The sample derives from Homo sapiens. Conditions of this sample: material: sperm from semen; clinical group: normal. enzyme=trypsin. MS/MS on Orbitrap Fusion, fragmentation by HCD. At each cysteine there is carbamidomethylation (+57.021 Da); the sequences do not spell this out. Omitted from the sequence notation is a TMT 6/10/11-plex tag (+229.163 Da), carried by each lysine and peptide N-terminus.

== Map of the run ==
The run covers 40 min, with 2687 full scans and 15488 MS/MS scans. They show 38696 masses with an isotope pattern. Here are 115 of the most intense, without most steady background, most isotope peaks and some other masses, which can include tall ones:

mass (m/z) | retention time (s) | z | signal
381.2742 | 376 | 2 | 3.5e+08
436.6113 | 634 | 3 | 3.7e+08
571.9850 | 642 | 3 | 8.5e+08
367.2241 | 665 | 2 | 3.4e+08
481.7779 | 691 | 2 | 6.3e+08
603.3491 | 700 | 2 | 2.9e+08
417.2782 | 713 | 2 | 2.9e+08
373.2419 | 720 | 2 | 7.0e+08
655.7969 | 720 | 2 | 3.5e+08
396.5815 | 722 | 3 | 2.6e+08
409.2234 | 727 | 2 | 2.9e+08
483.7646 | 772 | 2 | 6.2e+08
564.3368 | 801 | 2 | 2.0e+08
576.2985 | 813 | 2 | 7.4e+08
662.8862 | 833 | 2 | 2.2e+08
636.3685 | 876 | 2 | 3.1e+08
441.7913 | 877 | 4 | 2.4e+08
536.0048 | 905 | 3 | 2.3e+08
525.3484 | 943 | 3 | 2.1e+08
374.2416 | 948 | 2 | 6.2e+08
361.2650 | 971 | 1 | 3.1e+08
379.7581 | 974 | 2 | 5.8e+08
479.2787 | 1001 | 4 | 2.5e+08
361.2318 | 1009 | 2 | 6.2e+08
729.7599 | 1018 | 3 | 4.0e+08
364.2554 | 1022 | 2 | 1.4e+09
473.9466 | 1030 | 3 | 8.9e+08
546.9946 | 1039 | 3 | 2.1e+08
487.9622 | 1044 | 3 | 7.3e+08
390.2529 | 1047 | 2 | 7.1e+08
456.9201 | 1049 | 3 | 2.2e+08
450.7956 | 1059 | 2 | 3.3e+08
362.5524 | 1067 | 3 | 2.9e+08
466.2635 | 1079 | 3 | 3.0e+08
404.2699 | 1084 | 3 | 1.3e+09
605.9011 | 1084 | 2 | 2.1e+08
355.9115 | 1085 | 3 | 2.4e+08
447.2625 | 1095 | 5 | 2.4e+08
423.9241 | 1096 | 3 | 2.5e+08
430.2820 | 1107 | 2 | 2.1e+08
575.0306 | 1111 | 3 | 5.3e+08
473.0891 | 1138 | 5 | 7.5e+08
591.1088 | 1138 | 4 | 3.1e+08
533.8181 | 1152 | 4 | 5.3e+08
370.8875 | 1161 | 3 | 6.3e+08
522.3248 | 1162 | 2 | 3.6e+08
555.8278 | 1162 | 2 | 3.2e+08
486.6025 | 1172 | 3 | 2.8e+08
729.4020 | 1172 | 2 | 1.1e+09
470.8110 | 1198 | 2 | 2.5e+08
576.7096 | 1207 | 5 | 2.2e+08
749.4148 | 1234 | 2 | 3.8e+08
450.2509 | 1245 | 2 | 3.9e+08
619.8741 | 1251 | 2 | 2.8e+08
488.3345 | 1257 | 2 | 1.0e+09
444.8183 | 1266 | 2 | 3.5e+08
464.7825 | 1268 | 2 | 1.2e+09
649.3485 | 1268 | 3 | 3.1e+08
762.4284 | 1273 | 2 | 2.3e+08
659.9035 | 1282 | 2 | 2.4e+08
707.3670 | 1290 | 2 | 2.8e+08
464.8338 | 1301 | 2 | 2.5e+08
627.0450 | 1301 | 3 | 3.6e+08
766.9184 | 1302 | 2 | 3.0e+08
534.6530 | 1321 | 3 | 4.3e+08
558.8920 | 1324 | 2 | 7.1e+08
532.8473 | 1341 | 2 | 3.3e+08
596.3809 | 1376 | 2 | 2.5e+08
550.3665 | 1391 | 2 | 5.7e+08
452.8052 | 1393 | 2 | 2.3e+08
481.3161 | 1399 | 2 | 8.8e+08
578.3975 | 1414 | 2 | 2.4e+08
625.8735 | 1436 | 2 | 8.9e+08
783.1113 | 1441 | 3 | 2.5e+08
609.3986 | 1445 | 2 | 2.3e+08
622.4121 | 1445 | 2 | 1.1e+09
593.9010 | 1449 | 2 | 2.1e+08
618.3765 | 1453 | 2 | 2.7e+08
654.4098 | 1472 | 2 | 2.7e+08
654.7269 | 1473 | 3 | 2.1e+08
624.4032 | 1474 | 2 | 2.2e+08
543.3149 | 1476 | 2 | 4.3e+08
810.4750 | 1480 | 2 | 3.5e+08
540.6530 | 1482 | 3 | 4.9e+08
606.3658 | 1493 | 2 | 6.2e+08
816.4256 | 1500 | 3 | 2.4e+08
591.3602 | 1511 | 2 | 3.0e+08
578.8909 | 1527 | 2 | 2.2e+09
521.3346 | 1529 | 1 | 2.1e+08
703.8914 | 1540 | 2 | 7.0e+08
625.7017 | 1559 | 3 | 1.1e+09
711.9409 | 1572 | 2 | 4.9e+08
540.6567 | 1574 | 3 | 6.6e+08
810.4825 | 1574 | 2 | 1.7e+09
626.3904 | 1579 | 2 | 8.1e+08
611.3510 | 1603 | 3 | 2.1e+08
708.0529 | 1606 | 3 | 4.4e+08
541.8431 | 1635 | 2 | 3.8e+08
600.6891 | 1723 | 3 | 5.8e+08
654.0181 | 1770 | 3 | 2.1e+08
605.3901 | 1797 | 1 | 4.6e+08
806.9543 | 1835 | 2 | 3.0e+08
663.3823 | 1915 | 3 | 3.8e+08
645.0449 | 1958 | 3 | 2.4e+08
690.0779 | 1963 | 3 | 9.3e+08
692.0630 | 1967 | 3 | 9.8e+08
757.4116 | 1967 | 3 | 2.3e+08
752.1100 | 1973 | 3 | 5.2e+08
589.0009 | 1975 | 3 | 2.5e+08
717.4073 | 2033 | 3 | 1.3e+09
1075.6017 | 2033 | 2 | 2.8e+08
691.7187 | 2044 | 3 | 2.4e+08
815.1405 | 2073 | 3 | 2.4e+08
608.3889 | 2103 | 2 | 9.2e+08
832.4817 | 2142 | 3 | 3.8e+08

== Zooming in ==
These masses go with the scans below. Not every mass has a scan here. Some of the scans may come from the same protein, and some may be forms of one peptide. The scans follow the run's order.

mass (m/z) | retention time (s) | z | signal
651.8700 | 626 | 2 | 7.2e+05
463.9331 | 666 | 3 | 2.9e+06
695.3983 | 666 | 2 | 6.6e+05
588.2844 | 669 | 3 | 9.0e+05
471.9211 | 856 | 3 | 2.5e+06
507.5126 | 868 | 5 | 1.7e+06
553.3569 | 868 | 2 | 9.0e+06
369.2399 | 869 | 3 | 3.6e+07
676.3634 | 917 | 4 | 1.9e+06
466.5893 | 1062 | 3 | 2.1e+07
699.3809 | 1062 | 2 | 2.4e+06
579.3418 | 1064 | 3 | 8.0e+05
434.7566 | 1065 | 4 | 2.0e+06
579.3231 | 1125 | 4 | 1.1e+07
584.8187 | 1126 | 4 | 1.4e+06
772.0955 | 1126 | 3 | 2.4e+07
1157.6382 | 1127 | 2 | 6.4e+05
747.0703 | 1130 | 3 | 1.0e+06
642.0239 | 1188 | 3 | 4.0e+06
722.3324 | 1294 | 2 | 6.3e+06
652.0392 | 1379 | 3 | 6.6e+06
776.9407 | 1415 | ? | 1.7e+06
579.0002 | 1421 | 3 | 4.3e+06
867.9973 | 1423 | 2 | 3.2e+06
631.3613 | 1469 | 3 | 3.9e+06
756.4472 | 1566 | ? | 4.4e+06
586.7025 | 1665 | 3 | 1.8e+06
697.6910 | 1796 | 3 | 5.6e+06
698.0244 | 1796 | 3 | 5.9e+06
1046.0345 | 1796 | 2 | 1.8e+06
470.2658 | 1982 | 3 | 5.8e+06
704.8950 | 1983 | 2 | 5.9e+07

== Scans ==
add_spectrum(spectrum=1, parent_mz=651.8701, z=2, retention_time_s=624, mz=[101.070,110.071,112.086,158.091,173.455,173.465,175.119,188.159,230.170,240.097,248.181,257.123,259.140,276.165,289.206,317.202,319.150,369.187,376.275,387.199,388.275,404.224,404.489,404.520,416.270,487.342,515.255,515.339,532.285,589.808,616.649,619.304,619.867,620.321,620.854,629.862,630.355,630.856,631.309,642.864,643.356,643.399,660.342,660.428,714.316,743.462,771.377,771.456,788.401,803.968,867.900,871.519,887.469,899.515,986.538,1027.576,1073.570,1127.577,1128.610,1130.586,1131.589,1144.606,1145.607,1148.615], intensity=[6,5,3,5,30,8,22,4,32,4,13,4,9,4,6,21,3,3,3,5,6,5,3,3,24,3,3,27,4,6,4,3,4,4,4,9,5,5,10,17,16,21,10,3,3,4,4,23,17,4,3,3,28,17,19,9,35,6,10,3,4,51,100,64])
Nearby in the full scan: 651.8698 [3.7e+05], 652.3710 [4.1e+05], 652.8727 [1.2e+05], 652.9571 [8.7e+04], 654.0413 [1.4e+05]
Labelled peaks: y1 (175.119), y2 (276.165), y3 (404.224), y4 (532.285), y5 (660.342), y6 (788.401), y7 (887.469), y8 (986.538), b1 (317.202), b2 (416.270), b3 (515.339), b4 (643.399), b5 (771.456), b6 (899.515), b7 (1027.576), b8 (1128.610), y1-NH3 (158.091), y2-NH3 (259.140), y3-NH3 (387.199), y4-NH3 (515.255), y6-NH3 (771.377), a1 (289.206), a2 (388.275), a3 (487.342), a5 (743.462), a6 (871.519), p-H2O²⁺ (642.864), p-NH3²⁺ (643.356), int QQ (257.123), Q immonium (101.070), R-NH3 immonium (112.086), whole tag (230.170)
Ranked matches:
1. SVVQQQQTR [0.99]

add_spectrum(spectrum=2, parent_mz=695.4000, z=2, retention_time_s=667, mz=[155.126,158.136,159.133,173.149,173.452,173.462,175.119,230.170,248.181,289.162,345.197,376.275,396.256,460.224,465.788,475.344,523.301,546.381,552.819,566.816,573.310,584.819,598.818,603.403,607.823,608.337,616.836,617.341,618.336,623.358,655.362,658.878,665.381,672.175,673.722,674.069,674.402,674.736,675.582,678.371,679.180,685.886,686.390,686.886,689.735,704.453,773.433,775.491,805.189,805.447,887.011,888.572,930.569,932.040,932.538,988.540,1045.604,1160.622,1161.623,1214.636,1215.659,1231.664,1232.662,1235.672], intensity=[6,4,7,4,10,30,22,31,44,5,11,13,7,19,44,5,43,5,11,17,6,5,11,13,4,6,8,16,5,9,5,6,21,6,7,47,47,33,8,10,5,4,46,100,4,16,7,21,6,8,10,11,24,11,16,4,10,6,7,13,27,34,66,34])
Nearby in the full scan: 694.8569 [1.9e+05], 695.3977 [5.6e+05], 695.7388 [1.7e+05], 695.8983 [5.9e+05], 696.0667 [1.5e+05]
Labelled peaks: y1 (175.119), y2 (289.162), y5 (573.310), y6 (930.569), y6²⁺ (465.788), y7 (1045.604), y7²⁺ (523.301), b1 (345.197), b2 (460.224), b5 (988.540), b7²⁺ (608.337), p-H2O²⁺ (686.390), p-NH3²⁺ (686.886), whole tag (230.170)
Ranked matches:
1. DDKGNLNR [0.99]

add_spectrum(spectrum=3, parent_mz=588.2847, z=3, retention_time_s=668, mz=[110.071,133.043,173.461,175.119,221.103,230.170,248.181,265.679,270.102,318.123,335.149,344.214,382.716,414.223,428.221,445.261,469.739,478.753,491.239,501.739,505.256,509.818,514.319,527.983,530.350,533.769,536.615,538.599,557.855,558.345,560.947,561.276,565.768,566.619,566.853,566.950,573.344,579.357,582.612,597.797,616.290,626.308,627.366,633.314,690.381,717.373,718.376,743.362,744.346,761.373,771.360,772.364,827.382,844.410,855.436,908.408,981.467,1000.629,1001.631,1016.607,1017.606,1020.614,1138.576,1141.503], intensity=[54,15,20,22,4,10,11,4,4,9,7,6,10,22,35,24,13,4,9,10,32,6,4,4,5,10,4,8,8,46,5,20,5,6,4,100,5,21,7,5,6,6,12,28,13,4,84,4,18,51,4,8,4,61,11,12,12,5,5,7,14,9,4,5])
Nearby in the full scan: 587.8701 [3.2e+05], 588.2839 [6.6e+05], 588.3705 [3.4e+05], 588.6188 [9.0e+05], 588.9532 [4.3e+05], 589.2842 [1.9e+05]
Labelled peaks: y1 (175.119), y2 (335.149), y4 (505.256), y5 (633.314), y6 (761.373), y7 (908.408), b1 (344.214), b2 (445.261), b3 (558.345), b4 (718.376), b5 (855.436), b5²⁺ (428.221), b6²⁺ (501.739), b7²⁺ (565.768), y2-NH3 (318.123), y5-NH3 (616.290), y6-NH3 (744.346), y7-CH4SO (844.410), y8-CH4SO (981.467), y9-CH4SO (1141.503), a3 (530.350), a4 (690.381), p-CH4SO³⁺ (566.950), p-NH3³⁺ (582.612), H immonium (110.071), C(cam) immonium (133.043), whole tag (230.170)
Ranked matches:
1. NTICHM(ox)QQGICR [0.99]

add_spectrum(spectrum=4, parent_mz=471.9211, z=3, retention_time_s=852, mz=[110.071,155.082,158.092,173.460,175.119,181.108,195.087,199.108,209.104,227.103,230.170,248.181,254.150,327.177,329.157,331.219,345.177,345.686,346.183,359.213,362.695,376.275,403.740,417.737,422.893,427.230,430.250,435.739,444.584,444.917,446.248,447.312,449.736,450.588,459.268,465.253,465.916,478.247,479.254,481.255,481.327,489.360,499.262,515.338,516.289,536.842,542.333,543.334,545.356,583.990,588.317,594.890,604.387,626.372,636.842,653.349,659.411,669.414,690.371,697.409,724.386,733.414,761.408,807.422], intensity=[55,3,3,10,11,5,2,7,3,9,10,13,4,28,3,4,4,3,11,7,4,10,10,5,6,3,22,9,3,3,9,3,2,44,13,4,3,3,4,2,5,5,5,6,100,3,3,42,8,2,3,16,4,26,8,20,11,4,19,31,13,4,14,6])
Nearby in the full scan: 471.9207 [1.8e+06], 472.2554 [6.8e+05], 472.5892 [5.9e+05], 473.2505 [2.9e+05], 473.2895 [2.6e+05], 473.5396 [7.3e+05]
Labelled peaks: y1 (175.119), y3 (346.183), y4 (459.268), y5 (516.289), y6 (653.349), y6²⁺ (327.177), y7 (724.386), y7²⁺ (362.695), b1 (359.213), b2 (430.250), b3 (543.334), b4 (690.371), b5 (761.408), b6²⁺ (449.736), b7²⁺ (478.247), y1-NH3 (158.092), y3-NH3 (329.157), y5-NH3 (499.262), y8-CH4SO (807.422), b4-CH4SO (626.372), b5-CH4SO (697.409), a1 (331.219), a3 (515.338), a5 (733.414), p-CH4SO³⁺ (450.588), p-H2O³⁺ (465.916), int AH-CO (181.108), int HG (195.087), int AH (209.104), H immonium (110.071), whole tag (230.170)
Ranked matches:
1. EALM(ox)AHGLGNR [0.99]

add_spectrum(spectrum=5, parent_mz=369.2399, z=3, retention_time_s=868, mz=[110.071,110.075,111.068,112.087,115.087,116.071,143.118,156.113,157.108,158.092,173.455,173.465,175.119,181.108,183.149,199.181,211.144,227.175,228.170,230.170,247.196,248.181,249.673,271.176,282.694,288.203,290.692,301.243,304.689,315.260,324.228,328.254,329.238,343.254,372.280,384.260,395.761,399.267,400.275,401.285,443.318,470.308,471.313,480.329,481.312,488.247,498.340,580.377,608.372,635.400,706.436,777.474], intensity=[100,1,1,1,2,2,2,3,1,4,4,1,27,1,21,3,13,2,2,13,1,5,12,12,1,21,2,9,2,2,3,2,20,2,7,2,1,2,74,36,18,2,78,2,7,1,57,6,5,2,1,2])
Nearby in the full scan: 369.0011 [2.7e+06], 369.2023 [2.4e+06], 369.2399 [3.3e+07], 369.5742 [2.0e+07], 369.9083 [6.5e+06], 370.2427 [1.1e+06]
Labelled peaks: y1 (175.119), y2 (288.203), y3 (401.285), y4 (498.340), y4²⁺ (249.673), y5 (635.400), y6 (706.436), y7 (777.474), b1 (329.238), b2 (400.275), b3 (471.313), b4 (608.372), b4²⁺ (304.689), y1-H2O (157.108), y1-NH3 (158.092), y2-NH3 (271.176), y3-NH3 (384.260), y4-H2O (480.329), y4-NH3 (481.312), a1 (301.243), a2 (372.280), a3 (443.318), a4 (580.377), int PI-CO (183.149), int IL-CO (199.181), int PI (211.144), int IL (227.175), int PIL (324.228), H immonium (110.071), R-NH3 immonium (112.087), whole tag (230.170)
Ranked matches:
1. VAAHPILR [0.99]

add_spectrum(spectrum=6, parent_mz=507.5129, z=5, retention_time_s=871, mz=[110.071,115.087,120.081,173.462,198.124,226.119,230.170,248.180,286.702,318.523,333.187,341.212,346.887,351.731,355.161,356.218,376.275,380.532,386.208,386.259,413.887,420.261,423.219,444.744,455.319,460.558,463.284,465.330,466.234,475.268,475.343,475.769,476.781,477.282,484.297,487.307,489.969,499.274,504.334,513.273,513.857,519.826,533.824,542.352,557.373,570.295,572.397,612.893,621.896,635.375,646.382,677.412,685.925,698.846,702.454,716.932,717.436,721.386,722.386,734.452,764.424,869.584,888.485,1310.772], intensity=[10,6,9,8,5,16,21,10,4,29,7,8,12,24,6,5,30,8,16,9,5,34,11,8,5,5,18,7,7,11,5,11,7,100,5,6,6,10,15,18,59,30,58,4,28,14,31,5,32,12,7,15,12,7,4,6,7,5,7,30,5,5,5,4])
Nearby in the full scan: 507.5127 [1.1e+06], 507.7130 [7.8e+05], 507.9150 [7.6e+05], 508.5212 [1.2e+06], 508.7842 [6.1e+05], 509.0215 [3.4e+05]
Labelled peaks: y1 (376.275), y2 (475.343), y3 (572.397), y3²⁺ (286.702), y4²⁺ (465.330), y5²⁺ (513.857), y6²⁺ (557.373), y7²⁺ (621.896), y8²⁺ (685.925), y9²⁺ (734.452), y9³⁺ (489.969), b2 (702.454), b2²⁺ (351.731), b3²⁺ (420.261), b4²⁺ (477.282), b4³⁺ (318.523), b5²⁺ (533.824), b5³⁺ (356.218), b7²⁺ (646.382), y7-H2O²⁺ (612.893), y8-NH3²⁺ (677.412), int PQ-CO (198.124), int PQ (226.119), int PQE (355.161), int PK (455.319), int SPK (542.352), H immonium (110.071), whole tag (230.170)
Ranked matches:
1. KDHNIPQESPKPVK [0.99]

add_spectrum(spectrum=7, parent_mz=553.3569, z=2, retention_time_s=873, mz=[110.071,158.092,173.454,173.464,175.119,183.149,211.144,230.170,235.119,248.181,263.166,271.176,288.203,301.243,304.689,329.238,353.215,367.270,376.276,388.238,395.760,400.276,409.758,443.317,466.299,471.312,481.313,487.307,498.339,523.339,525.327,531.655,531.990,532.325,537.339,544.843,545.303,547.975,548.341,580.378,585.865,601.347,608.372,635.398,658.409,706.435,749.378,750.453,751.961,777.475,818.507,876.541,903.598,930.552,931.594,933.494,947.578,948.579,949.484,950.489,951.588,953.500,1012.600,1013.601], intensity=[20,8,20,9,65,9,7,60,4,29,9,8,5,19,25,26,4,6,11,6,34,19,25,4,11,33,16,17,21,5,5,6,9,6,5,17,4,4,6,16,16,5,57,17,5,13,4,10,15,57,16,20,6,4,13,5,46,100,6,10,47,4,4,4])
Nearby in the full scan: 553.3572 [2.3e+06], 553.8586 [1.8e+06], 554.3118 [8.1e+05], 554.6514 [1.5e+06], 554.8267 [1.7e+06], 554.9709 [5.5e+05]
The same neutral mass as scan 5, in a different charge state and at about the same time. Shared peaks include that scan's b4, b4²⁺, y1, y2, y4, y5, y6 and y7.
Labelled peaks: y1 (175.119), y2 (288.203), y4 (498.339), y5 (635.398), y6 (706.435), y7 (777.475), b1 (329.238), b2 (400.276), b3 (471.312), b4 (608.372), b4²⁺ (304.689), b5²⁺ (353.215), b6 (818.507), b6²⁺ (409.758), b7 (931.594), b7²⁺ (466.299), y1-NH3 (158.092), y2-NH3 (271.176), y4-NH3 (481.313), a1 (301.243), a3 (443.317), a4 (580.378), a7 (903.598), p-NH3²⁺ (544.843), int PI-CO (183.149), int PI (211.144), int HP (235.119), H immonium (110.071), whole tag (230.170)
Ranked matches:
1. VAAHPILR [0.99]

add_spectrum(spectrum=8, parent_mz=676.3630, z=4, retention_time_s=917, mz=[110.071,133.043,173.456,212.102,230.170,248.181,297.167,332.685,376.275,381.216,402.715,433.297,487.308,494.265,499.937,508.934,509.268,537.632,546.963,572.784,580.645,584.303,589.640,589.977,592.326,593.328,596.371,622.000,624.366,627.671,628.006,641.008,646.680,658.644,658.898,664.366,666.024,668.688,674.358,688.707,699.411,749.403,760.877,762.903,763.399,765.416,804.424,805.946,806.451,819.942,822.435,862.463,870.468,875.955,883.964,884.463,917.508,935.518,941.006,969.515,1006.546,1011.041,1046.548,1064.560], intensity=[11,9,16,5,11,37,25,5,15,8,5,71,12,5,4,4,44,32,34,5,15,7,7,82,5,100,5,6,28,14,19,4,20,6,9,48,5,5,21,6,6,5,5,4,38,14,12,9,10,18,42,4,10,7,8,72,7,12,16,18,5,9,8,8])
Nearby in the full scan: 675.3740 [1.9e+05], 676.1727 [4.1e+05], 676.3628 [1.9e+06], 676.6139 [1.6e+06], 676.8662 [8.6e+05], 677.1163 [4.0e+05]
Labelled peaks: no ion series assigned
Ranked matches: not identified

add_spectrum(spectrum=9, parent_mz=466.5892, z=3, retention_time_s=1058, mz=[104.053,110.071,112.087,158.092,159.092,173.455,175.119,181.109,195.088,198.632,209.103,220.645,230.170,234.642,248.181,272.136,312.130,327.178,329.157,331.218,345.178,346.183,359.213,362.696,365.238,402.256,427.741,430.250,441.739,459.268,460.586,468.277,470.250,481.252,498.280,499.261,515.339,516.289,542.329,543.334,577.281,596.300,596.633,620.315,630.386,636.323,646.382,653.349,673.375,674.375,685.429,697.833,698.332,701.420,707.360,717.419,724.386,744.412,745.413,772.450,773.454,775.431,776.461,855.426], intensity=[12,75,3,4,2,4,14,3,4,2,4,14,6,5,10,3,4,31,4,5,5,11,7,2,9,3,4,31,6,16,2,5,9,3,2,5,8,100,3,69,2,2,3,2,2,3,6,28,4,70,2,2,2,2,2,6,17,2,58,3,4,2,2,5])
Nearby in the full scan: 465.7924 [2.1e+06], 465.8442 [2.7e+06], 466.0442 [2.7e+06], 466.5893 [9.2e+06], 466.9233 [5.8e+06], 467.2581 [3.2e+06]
Against scan 4, the neutral mass is about 16.00 Da lighter. The peaks in common include that scan's y1, y3, y4, y5, y6, y6²⁺, y7 and y7²⁺. Moved by the same mass, divided by the ion's charge: scan 4's b4 to 674.375, b5 to 745.413, b6²⁺ to 441.739, b7²⁺ to 470.250.
Labelled peaks: y1 (175.119), y3 (346.183), y4 (459.268), y5 (516.289), y6 (653.349), y6²⁺ (327.178), y7 (724.386), y7²⁺ (362.696), y8 (855.426), b1 (359.213), b2 (430.250), b3 (543.334), b4 (674.375), b5 (745.413), b6²⁺ (441.739), b7²⁺ (470.250), y1-NH3 (158.092), y2-NH3 (272.136), y3-NH3 (329.157), y5-NH3 (499.261), y6-NH3 (636.323), y7-NH3 (707.360), a1 (331.218), a2 (402.256), a3 (515.339), a4 (646.382), a5 (717.419), p-H2O³⁺ (460.586), int AH-CO (181.109), int HG (195.088), int AH (209.103), M immonium (104.053), H immonium (110.071), R-NH3 immonium (112.087), whole tag (230.170)
Ranked matches:
1. EALMAHGLGNR [0.99]

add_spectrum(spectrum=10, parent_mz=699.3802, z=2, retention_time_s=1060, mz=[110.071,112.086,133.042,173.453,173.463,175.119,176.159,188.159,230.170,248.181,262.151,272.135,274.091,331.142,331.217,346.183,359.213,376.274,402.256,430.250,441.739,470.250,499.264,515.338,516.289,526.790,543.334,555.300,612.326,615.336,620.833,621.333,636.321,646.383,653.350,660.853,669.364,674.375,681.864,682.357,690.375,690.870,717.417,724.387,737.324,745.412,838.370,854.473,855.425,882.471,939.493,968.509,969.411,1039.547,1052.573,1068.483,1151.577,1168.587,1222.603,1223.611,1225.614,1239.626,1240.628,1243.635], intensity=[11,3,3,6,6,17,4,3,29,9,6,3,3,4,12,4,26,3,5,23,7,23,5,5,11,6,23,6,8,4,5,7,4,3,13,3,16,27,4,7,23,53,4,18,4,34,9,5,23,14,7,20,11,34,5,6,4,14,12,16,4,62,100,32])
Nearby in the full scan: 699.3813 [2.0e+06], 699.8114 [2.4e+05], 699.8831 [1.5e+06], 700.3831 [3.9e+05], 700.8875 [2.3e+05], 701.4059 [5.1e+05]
The same neutral mass as scan 9, in a different charge state and at about the same time. Shared peaks include that scan's b6²⁺, b7²⁺, y1, y3, y5, y6, y7 and y8.
Labelled peaks: y1 (175.119), y3 (346.183), y5 (516.289), y6 (653.350), y7 (724.387), y8 (855.425), y9 (968.509), y10 (1039.547), b1 (359.213), b2 (430.250), b3 (543.334), b4 (674.375), b5 (745.412), b6 (882.471), b6²⁺ (441.739), b7 (939.493), b7²⁺ (470.250), b8 (1052.573), b8²⁺ (526.790), b9²⁺ (555.300), b10²⁺ (612.326), y2-NH3 (272.135), y5-NH3 (499.264), y6-NH3 (636.321), a1 (331.217), a2 (402.256), a3 (515.338), a4 (646.383), a5 (717.417), a6 (854.473), p-H2O²⁺ (690.375), p-NH3²⁺ (690.870), H immonium (110.071), R-NH3 immonium (112.086), whole tag (230.170)
Ranked matches:
1. EALMAHGLGNR [0.99]

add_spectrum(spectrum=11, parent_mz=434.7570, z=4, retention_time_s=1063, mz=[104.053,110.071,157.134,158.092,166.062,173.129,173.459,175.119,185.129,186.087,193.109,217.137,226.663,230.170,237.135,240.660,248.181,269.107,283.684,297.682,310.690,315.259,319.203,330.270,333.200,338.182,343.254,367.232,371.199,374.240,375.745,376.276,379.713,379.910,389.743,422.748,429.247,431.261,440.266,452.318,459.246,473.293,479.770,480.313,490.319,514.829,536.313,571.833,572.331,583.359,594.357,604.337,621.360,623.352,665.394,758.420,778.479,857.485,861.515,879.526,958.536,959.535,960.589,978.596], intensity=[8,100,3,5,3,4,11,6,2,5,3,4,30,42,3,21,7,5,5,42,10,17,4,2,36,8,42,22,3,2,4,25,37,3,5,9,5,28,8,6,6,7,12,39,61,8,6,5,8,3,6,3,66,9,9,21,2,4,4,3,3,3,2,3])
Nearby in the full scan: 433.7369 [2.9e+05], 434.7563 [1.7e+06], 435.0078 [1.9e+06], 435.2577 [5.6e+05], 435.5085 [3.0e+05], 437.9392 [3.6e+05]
Labelled peaks: y1 (376.276), y2 (490.319), y3 (621.360), y4 (758.420), y4²⁺ (379.713), y5 (857.485), y5²⁺ (429.247), y6 (958.536), y6²⁺ (479.770), y7²⁺ (536.313), y8²⁺ (571.833), b1 (343.254), b2 (480.313), b2²⁺ (240.660), b3 (594.357), b3²⁺ (297.682), b4 (665.394), b4²⁺ (333.200), b5 (778.479), b5²⁺ (389.743), b6 (879.526), b6²⁺ (440.266), b7 (978.596), y2-NH3 (473.293), y3-NH3 (604.337), y4-NH3²⁺ (371.199), b6-H2O (861.515), b6-H2O²⁺ (431.261), b7-H2O (960.589), a1 (315.259), a2 (452.318), int AI-CO (157.134), int NA-CO (158.092), int AI (185.129), int NA (186.087), int VH (237.135), int HM (269.107), int TVH (338.182), M immonium (104.053), H immonium (110.071), whole tag (230.170), y6 iso1 (959.535)
Ranked matches:
1. IHNAITVHMNK [0.99]

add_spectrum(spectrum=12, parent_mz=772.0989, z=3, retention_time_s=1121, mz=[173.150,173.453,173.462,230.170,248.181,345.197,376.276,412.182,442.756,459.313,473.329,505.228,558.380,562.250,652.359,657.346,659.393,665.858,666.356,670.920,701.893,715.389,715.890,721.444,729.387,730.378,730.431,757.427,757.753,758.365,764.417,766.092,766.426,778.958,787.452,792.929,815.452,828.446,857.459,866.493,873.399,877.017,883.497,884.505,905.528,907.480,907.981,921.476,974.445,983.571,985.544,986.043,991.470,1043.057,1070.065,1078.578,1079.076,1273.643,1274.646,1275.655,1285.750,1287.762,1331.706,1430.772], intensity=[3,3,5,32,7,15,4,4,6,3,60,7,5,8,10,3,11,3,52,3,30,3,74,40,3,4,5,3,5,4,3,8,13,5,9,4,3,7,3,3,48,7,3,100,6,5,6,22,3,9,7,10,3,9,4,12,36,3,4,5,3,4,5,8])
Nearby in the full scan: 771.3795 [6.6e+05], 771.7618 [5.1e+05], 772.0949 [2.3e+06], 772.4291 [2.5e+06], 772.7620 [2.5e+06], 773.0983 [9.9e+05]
Labelled peaks: y1 (376.276), y2 (473.329), y4 (659.393), y5 (730.431), y6 (787.452), y7 (884.505), y7²⁺ (442.756), y8 (983.571), y9²⁺ (670.920), y10²⁺ (721.444), y11²⁺ (778.958), y13²⁺ (877.017), y14²⁺ (905.528), y15²⁺ (985.544), b1 (345.197), b2 (505.228), b3 (562.250), b5 (758.365), b6 (873.399), b7 (974.445), b8 (1331.706), b8²⁺ (666.356), b9 (1430.772), b9²⁺ (715.890), b10²⁺ (764.417), b11²⁺ (792.929), b12²⁺ (828.446), b14²⁺ (921.476), y7-H2O (866.493), b8-H2O²⁺ (657.346), a5 (730.378), p-H2O³⁺ (766.092), p-NH3³⁺ (766.426), int PGAGE (412.182), int TK (459.313), int TKV (558.380), whole tag (230.170), y15²⁺ iso1 (986.043)
Ranked matches:
1. DCGPVDTKVPGAGEPK [0.99]

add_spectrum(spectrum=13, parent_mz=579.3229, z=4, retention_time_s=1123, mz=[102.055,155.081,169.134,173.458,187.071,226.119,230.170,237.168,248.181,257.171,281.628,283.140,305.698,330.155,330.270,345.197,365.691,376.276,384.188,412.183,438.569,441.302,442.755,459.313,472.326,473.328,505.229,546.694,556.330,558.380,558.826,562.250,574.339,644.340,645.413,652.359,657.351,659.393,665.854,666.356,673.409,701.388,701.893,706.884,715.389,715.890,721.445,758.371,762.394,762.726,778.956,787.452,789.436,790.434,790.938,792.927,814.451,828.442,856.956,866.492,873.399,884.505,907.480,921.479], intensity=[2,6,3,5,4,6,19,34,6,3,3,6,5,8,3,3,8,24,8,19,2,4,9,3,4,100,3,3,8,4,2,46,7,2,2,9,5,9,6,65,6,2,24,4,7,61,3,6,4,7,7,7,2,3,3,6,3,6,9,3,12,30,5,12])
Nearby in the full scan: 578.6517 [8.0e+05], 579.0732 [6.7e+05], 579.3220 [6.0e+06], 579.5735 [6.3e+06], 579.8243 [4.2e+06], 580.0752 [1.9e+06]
Same neutral mass as scan 12, in a different charge state and at about the same time. Shared peaks include scan 12's y1, y2, y4, y6, y7, y7²⁺, y10²⁺ and y11²⁺.
Labelled peaks: y1 (376.276), y2 (473.328), y2²⁺ (237.168), y4 (659.393), y6 (787.452), y7 (884.505), y7²⁺ (442.755), y10²⁺ (721.445), y11²⁺ (778.956), b1 (345.197), b2 (505.229), b3 (562.250), b5 (758.371), b6 (873.399), b8²⁺ (666.356), b9²⁺ (715.890), b11²⁺ (792.927), b12²⁺ (828.442), b13²⁺ (856.956), b14²⁺ (921.479), y7-H2O (866.492), b8-H2O²⁺ (657.351), b9-H2O²⁺ (706.884), int GP (155.081), int GE (187.071), int PGA (226.119), int PGAG (283.140), int PGAGE (412.183), int TK-H2O (441.302), int TK (459.313), int DTK-H2O (556.330), int TKV (558.380), int DTK (574.339), int VDTK (673.409), E immonium (102.055), whole tag (230.170)
Ranked matches:
1. DCGPVDTKVPGAGEPK [0.99]

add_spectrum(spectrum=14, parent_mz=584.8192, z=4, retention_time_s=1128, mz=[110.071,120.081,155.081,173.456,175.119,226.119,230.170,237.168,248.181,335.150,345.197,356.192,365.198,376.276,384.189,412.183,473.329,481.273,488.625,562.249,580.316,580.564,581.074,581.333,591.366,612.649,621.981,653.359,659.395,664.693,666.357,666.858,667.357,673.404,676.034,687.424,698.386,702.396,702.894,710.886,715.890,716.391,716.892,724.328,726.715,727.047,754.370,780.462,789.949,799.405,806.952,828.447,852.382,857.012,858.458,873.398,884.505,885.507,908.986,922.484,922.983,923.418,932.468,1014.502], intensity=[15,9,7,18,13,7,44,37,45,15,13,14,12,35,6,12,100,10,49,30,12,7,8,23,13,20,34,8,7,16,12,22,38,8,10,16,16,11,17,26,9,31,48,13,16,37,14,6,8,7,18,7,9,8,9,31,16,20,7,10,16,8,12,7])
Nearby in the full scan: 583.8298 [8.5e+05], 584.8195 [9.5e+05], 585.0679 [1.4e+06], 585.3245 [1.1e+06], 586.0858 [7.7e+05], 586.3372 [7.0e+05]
Labelled peaks: no ion series assigned
Ranked matches: no confident match

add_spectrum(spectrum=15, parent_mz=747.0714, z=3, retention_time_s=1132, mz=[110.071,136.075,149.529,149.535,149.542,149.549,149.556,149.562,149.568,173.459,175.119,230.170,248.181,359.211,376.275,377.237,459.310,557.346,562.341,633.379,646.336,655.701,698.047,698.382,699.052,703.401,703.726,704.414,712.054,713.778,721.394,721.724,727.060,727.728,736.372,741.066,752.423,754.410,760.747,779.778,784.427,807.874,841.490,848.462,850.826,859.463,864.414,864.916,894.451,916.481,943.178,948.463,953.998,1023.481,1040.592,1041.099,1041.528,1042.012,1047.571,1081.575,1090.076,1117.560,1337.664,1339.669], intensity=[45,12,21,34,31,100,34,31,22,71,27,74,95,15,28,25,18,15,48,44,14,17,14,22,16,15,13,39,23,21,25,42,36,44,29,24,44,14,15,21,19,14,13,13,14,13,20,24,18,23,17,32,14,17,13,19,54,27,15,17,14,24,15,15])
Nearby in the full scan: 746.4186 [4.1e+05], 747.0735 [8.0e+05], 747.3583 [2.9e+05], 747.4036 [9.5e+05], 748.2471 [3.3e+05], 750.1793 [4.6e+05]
Labelled peaks: y1 (175.119), y13²⁺ (752.423), y15²⁺ (859.463), b1 (359.211), b4 (736.372), b6 (894.451), b7 (1023.481), b14²⁺ (953.998), p-H2O³⁺ (741.066), Y immonium (136.075), whole tag (230.170)
Ranked matches:
1. EYVN(deam)ASEVSSGKPVSAR [0.40]
2. other [0.60]

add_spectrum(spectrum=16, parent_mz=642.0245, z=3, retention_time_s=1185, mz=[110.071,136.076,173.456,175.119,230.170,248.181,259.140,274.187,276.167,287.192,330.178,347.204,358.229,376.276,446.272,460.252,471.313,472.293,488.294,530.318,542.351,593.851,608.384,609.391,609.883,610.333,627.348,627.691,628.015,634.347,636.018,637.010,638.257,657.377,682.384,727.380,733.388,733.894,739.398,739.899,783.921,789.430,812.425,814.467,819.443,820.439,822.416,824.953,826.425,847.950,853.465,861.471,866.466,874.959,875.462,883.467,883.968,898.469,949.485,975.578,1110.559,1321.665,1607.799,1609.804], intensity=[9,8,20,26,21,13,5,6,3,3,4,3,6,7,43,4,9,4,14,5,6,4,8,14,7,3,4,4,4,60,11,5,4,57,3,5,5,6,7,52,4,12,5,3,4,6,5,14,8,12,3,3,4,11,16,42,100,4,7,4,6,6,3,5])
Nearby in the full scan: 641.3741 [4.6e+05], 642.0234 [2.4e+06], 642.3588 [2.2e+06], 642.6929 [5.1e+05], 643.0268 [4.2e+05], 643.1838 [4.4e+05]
Labelled peaks: y1 (175.119), y2 (276.167), y3 (347.204), y4 (446.272), y7 (975.578), y7²⁺ (488.294), y9²⁺ (634.347), y11²⁺ (727.380), y12²⁺ (783.921), y13²⁺ (819.443), b1 (287.192), b2 (358.229), b3 (471.313), b4 (542.351), b5 (657.377), b6 (820.439), b7 (949.485), b9²⁺ (682.384), b10²⁺ (739.899), b11²⁺ (789.430), b12²⁺ (824.953), y2-NH3 (259.140), y3-NH3 (330.178), b13-H2O²⁺ (866.466), p-H2O³⁺ (636.018), int GKD (530.318), Y immonium (136.076), whole tag (230.170)
Ranked matches:
1. GALADYEGKDVATR [0.99]

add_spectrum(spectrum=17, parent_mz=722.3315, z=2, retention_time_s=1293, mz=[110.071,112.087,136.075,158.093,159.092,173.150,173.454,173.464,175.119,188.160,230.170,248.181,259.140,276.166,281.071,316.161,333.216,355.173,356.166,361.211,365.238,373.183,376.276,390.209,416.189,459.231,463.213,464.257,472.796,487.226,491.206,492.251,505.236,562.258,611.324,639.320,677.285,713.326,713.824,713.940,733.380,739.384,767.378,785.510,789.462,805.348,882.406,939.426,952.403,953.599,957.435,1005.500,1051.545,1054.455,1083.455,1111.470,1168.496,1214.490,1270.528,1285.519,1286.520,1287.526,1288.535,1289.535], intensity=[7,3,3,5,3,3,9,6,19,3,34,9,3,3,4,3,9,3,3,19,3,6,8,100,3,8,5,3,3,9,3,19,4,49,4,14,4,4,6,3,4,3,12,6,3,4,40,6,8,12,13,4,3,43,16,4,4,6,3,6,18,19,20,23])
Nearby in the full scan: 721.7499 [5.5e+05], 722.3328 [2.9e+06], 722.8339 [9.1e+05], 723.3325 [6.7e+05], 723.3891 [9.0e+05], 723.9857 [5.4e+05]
Labelled peaks: y1 (175.119), y2 (276.166), y4 (390.209), y5 (505.236), y6 (562.258), y7 (677.285), y8 (805.348), y9 (952.403), y10 (1083.455), b1 (361.211), b2 (492.251), b3 (639.320), b4 (767.378), b5 (882.406), b6 (939.426), b7 (1054.455), b8 (1111.470), b9 (1168.496), y1-NH3 (158.093), y2-NH3 (259.140), y3-NH3 (316.161), y4-NH3 (373.183), y5-H2O (487.226), a1 (333.216), a2 (464.257), a3 (611.324), a4 (739.384), p-H2O²⁺ (713.326), p-NH3²⁺ (713.824), R-NH3 immonium (112.087), whole tag (230.170)
Ranked matches:
1. MMFQDGN(deam)GGTR [0.99]

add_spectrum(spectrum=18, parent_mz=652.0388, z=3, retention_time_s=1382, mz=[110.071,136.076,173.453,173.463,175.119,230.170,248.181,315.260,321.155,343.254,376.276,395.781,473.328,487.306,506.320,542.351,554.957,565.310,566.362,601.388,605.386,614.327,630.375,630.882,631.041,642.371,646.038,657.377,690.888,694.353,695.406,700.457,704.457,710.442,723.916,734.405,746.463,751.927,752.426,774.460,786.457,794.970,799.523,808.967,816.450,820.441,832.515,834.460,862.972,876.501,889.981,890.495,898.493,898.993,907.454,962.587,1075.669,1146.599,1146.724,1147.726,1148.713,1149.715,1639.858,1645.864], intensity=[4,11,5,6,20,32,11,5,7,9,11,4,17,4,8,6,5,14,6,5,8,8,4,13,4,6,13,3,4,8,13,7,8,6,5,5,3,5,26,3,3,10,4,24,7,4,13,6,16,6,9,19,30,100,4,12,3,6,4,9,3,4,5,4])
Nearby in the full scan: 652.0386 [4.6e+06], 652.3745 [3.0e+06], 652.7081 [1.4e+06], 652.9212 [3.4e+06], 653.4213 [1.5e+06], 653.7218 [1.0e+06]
Labelled peaks: y1 (175.119), y5 (565.310), y6 (694.353), y10²⁺ (690.888), y11²⁺ (734.405), y13²⁺ (834.460), b3 (487.306), b6 (774.460), b7²⁺ (566.362), b8²⁺ (630.882), b9²⁺ (695.406), b10²⁺ (723.916), b11²⁺ (752.426), b12²⁺ (808.967), b13²⁺ (890.495), y2-NH3 (321.155), a6 (746.463), p-H2O³⁺ (646.038), Y immonium (136.076), whole tag (230.170)
Ranked matches:
1. GSLSSLKEEGGLYR [0.99]

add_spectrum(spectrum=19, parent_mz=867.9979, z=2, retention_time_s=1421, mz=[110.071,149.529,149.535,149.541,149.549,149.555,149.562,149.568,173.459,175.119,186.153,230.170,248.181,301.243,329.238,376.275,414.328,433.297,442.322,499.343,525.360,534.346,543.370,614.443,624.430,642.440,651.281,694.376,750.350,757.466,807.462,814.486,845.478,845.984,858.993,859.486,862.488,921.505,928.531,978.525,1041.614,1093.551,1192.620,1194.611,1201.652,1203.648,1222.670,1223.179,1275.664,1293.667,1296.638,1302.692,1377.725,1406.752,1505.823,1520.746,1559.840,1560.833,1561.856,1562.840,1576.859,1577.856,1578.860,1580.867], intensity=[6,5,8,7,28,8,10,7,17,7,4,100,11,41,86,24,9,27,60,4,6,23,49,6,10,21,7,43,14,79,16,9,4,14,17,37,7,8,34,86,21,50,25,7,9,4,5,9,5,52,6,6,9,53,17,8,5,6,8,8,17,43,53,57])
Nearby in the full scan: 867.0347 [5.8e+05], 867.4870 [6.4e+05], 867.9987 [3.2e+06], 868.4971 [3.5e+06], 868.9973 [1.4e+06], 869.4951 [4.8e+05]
Labelled peaks: y1 (376.275), y2 (433.297), y3 (534.346), y4 (694.376), y5 (807.462), y6 (921.505), y7 (978.525), y8 (1093.551), y9 (1192.620), y10 (1293.667), y11 (1406.752), b1 (329.238), b2 (442.322), b3 (543.370), b4 (642.440), b5 (757.466), b6 (814.486), b7 (928.531), b8 (1041.614), b9 (1201.652), b10 (1302.692), y10-H2O (1275.664), b3-H2O (525.360), b4-H2O (624.430), a1 (301.243), a2 (414.328), a4 (614.443), p-H2O²⁺ (858.993), p-NH3²⁺ (859.486), whole tag (230.170)
Ranked matches:
1. VITVDGNICTGK [0.99]

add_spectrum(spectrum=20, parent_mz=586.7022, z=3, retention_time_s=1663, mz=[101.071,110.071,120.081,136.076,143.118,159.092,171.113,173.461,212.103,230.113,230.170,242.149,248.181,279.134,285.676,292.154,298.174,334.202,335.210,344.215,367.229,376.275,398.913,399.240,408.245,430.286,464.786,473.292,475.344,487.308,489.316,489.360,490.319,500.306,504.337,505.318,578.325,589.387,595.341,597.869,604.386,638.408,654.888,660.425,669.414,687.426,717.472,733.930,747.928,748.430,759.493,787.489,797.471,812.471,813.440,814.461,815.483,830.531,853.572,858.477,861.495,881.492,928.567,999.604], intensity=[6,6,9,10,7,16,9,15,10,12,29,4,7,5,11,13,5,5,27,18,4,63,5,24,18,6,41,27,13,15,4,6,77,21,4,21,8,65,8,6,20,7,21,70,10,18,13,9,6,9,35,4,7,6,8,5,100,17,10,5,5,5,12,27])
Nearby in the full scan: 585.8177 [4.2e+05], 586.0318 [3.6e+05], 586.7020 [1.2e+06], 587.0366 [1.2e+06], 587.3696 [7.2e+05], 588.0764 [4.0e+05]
Labelled peaks: y1 (376.275), y2 (490.319), y3 (589.387), y4 (660.425), y5 (759.493), y6 (830.531), b2 (430.286), b3 (487.308), b5 (687.426), b6 (815.483), b7 (928.567), b8 (999.604), y2-NH3 (473.292), b5-H2O (669.414), b6-H2O (797.471), a6 (787.489), int LG-CO (143.118), int LG (171.113), int TQ-H2O (212.103), int TQ (230.113), int QL (242.149), Q immonium (101.071), whole tag (230.170)
Ranked matches:
1. SLGVTQLAVAVNK [0.99]

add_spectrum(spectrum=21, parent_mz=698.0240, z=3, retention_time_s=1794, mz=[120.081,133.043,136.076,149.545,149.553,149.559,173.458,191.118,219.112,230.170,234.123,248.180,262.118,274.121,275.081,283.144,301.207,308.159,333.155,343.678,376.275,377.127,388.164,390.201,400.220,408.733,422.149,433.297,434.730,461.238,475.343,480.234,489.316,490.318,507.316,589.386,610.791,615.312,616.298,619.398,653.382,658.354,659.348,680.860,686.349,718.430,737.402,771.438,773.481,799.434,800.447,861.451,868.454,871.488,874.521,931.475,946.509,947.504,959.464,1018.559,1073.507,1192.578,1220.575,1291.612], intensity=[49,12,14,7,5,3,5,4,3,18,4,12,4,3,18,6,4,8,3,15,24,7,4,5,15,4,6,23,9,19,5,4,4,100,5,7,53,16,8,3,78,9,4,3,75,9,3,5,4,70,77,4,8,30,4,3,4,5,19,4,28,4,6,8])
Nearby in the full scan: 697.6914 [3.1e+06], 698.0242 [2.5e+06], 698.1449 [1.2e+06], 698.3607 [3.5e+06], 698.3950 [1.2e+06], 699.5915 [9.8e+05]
Labelled peaks: y1 (376.275), y2 (433.297), y3 (490.318), y4 (653.382), y5 (800.447), y6 (871.488), y7 (1018.559), b1 (301.207), b2 (461.238), b4 (615.312), b5 (686.349), b6 (799.434), b7 (959.464), b8 (1073.507), b9 (1220.575), b10 (1291.612), a5 (658.354), a6 (771.438), a7 (931.475), a9 (1192.578), int FA-CO (191.118), int FA (219.112), int NF-CO (234.123), int NF (262.118), int LC (274.121), int CN (275.081), int NFA (333.155), int LCN (388.164), int CNF (422.149), F immonium (120.081), C(cam) immonium (133.043), Y immonium (136.076), whole tag (230.170)
Ranked matches:
1. ACPGALCNFAFYGGK at M+1 [0.99]

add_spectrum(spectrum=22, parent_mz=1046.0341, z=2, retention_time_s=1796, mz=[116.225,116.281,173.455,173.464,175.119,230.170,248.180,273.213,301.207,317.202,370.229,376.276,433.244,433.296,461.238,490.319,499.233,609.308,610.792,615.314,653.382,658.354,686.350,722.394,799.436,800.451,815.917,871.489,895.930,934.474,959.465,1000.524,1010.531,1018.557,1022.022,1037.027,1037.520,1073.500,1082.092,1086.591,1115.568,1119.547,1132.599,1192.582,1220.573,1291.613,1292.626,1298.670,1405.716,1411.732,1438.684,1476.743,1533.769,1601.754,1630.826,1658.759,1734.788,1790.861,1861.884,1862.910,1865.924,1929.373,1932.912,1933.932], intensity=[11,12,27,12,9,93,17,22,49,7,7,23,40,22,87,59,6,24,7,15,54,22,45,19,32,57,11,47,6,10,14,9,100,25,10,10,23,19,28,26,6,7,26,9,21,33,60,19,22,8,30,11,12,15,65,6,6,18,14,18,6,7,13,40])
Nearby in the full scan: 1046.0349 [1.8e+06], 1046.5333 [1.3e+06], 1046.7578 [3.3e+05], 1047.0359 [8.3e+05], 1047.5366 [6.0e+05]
Labelled peaks: y1 (376.276), y2 (433.296), y3 (490.319), y4 (653.382), y5 (800.451), y6 (871.489), y7 (1018.557), y8 (1132.599), y9 (1292.626), y10 (1405.716), y11 (1476.743), y12 (1533.769), y13 (1630.826), y13²⁺ (815.917), y14 (1790.861), y14²⁺ (895.930), b1 (301.207), b2 (461.238), b4 (615.314), b5 (686.350), b6 (799.436), b7 (959.465), b8 (1073.500), b9 (1220.573), b10 (1291.613), b11 (1438.684), b12 (1601.754), b13 (1658.759), y8-NH3 (1115.568), a1 (273.213), a2 (433.244), a5 (658.354), a9 (1192.582), p-H2O²⁺ (1037.027), p-NH3²⁺ (1037.520), int PGALC (499.233), whole tag (230.170)
Ranked matches:
1. ACPGALCNFAFYGGK [0.99]

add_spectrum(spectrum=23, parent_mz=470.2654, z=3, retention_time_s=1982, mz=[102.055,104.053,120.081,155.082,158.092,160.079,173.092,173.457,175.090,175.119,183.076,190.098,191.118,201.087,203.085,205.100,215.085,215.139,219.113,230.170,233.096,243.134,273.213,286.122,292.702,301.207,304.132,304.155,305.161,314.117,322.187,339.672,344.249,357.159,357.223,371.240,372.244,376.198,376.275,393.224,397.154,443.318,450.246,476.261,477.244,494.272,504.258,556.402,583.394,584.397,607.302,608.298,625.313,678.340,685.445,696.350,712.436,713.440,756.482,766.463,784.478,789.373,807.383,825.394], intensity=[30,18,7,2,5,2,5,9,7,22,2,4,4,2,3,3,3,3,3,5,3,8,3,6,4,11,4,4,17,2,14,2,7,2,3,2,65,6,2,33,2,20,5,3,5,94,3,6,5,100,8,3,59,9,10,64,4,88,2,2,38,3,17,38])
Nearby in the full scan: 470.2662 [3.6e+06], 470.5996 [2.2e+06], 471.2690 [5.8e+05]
Labelled peaks: y1 (175.119), y2 (322.187), y3 (393.224), y4 (494.272), y5 (625.313), y6 (696.350), y7 (825.394), b1 (301.207), b2 (372.244), b4 (584.397), b5 (713.440), b6 (784.478), y1-NH3 (158.092), y2-NH3 (305.161), y3-NH3 (376.198), y4-H2O (476.261), y4-NH3 (477.244), y5-H2O (607.302), y5-H2O²⁺ (304.155), y6-H2O (678.340), y6-H2O²⁺ (339.672), y7-H2O (807.383), b6-H2O (766.463), a1 (273.213), a2 (344.249), a3 (443.318), a4 (556.402), a5 (685.445), a6 (756.482), int TA-H2O (155.082), int TA (173.092), int AM-CO (175.090), int EA-H2O (183.076), int AF-CO (191.118), int EA (201.087), int AM (203.085), int MT-CO (205.100), int MT-H2O (215.085), int LE-CO (215.139), int AF (219.113), int MT (233.096), int LE (243.134), int AMT-H2O (286.122), int AMT (304.132), E immonium (102.055), M immonium (104.053), F immonium (120.081), whole tag (230.170)
Ranked matches:
1. AAVLEAMTAFR [0.99]

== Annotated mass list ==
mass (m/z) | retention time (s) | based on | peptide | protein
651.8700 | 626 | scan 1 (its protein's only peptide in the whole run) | SVVQQQQTR | RNF41 (rests on one peptide)
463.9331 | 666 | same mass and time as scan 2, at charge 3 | DDKGNLNR | VPS28
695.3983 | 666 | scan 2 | DDKGNLNR | VPS28
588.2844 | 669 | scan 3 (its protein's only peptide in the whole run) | NTICHM(ox)QQGICR | SPAG11B (or a close relative) (rests on one peptide)
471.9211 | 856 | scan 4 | EALM(ox)AHGLGNR | ALAD
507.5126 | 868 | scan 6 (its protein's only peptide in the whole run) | KDHNIPQESPKPVK | MYH10 (or a close relative) (rests on one peptide)
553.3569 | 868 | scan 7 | VAAHPILR | SNX6
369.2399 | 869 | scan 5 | VAAHPILR | SNX6
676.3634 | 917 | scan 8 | unlabelled | -
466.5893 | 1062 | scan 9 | EALMAHGLGNR | ALAD
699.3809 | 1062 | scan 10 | EALMAHGLGNR | ALAD
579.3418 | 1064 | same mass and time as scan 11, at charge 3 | IHNAITVHMNK | PALS1
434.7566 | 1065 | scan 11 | IHNAITVHMNK | PALS1
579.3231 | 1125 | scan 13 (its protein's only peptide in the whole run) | DCGPVDTKVPGAGEPK | CTSF (rests on one peptide)
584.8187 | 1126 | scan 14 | unlabelled | -
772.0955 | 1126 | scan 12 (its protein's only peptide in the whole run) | DCGPVDTKVPGAGEPK | CTSF (rests on one peptide)
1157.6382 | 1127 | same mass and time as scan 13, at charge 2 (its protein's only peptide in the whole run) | DCGPVDTKVPGAGEPK | CTSF (rests on one peptide)
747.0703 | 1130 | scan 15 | EYVN(deam)ASEVSSGKPVSAR (only a guess) | ZNF185, if the peptide is right
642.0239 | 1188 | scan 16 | GALADYEGKDVATR | ZNF185
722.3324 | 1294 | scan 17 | MMFQDGN(deam)GGTR | SLC44A5
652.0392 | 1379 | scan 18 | GSLSSLKEEGGLYR | MSTO1
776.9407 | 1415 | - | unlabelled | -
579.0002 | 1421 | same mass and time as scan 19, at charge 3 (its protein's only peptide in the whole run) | VITVDGNICTGK | NDUFA10 (rests on one peptide)
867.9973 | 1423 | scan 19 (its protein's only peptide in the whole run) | VITVDGNICTGK | NDUFA10 (rests on one peptide)
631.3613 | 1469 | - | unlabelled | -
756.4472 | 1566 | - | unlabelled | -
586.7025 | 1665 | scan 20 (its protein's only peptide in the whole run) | SLGVTQLAVAVNK | HBS1L (rests on one peptide)
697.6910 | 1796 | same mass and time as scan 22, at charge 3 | ACPGALCNFAFYGGK | SLC44A5
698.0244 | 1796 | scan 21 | ACPGALCNFAFYGGK at M+1 | SLC44A5
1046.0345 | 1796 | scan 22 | ACPGALCNFAFYGGK | SLC44A5
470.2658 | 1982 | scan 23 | AAVLEAMTAFR | ALAD
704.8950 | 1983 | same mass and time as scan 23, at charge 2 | AAVLEAMTAFR | ALAD

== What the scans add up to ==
- Scans 4, 9, 10 and 23: 2 peptides of Delta-aminolevulinic acid dehydratase (ALAD, P13716). These scans cover residues 180-190 and 298-308 of its 330 residues.
- Scans 17, 21 and 22: 2 peptides of Choline transporter-like protein 5 (SLC44A5, Q8NCS7). These scans cover residues 199-209 and 432-446 of its 719 residues.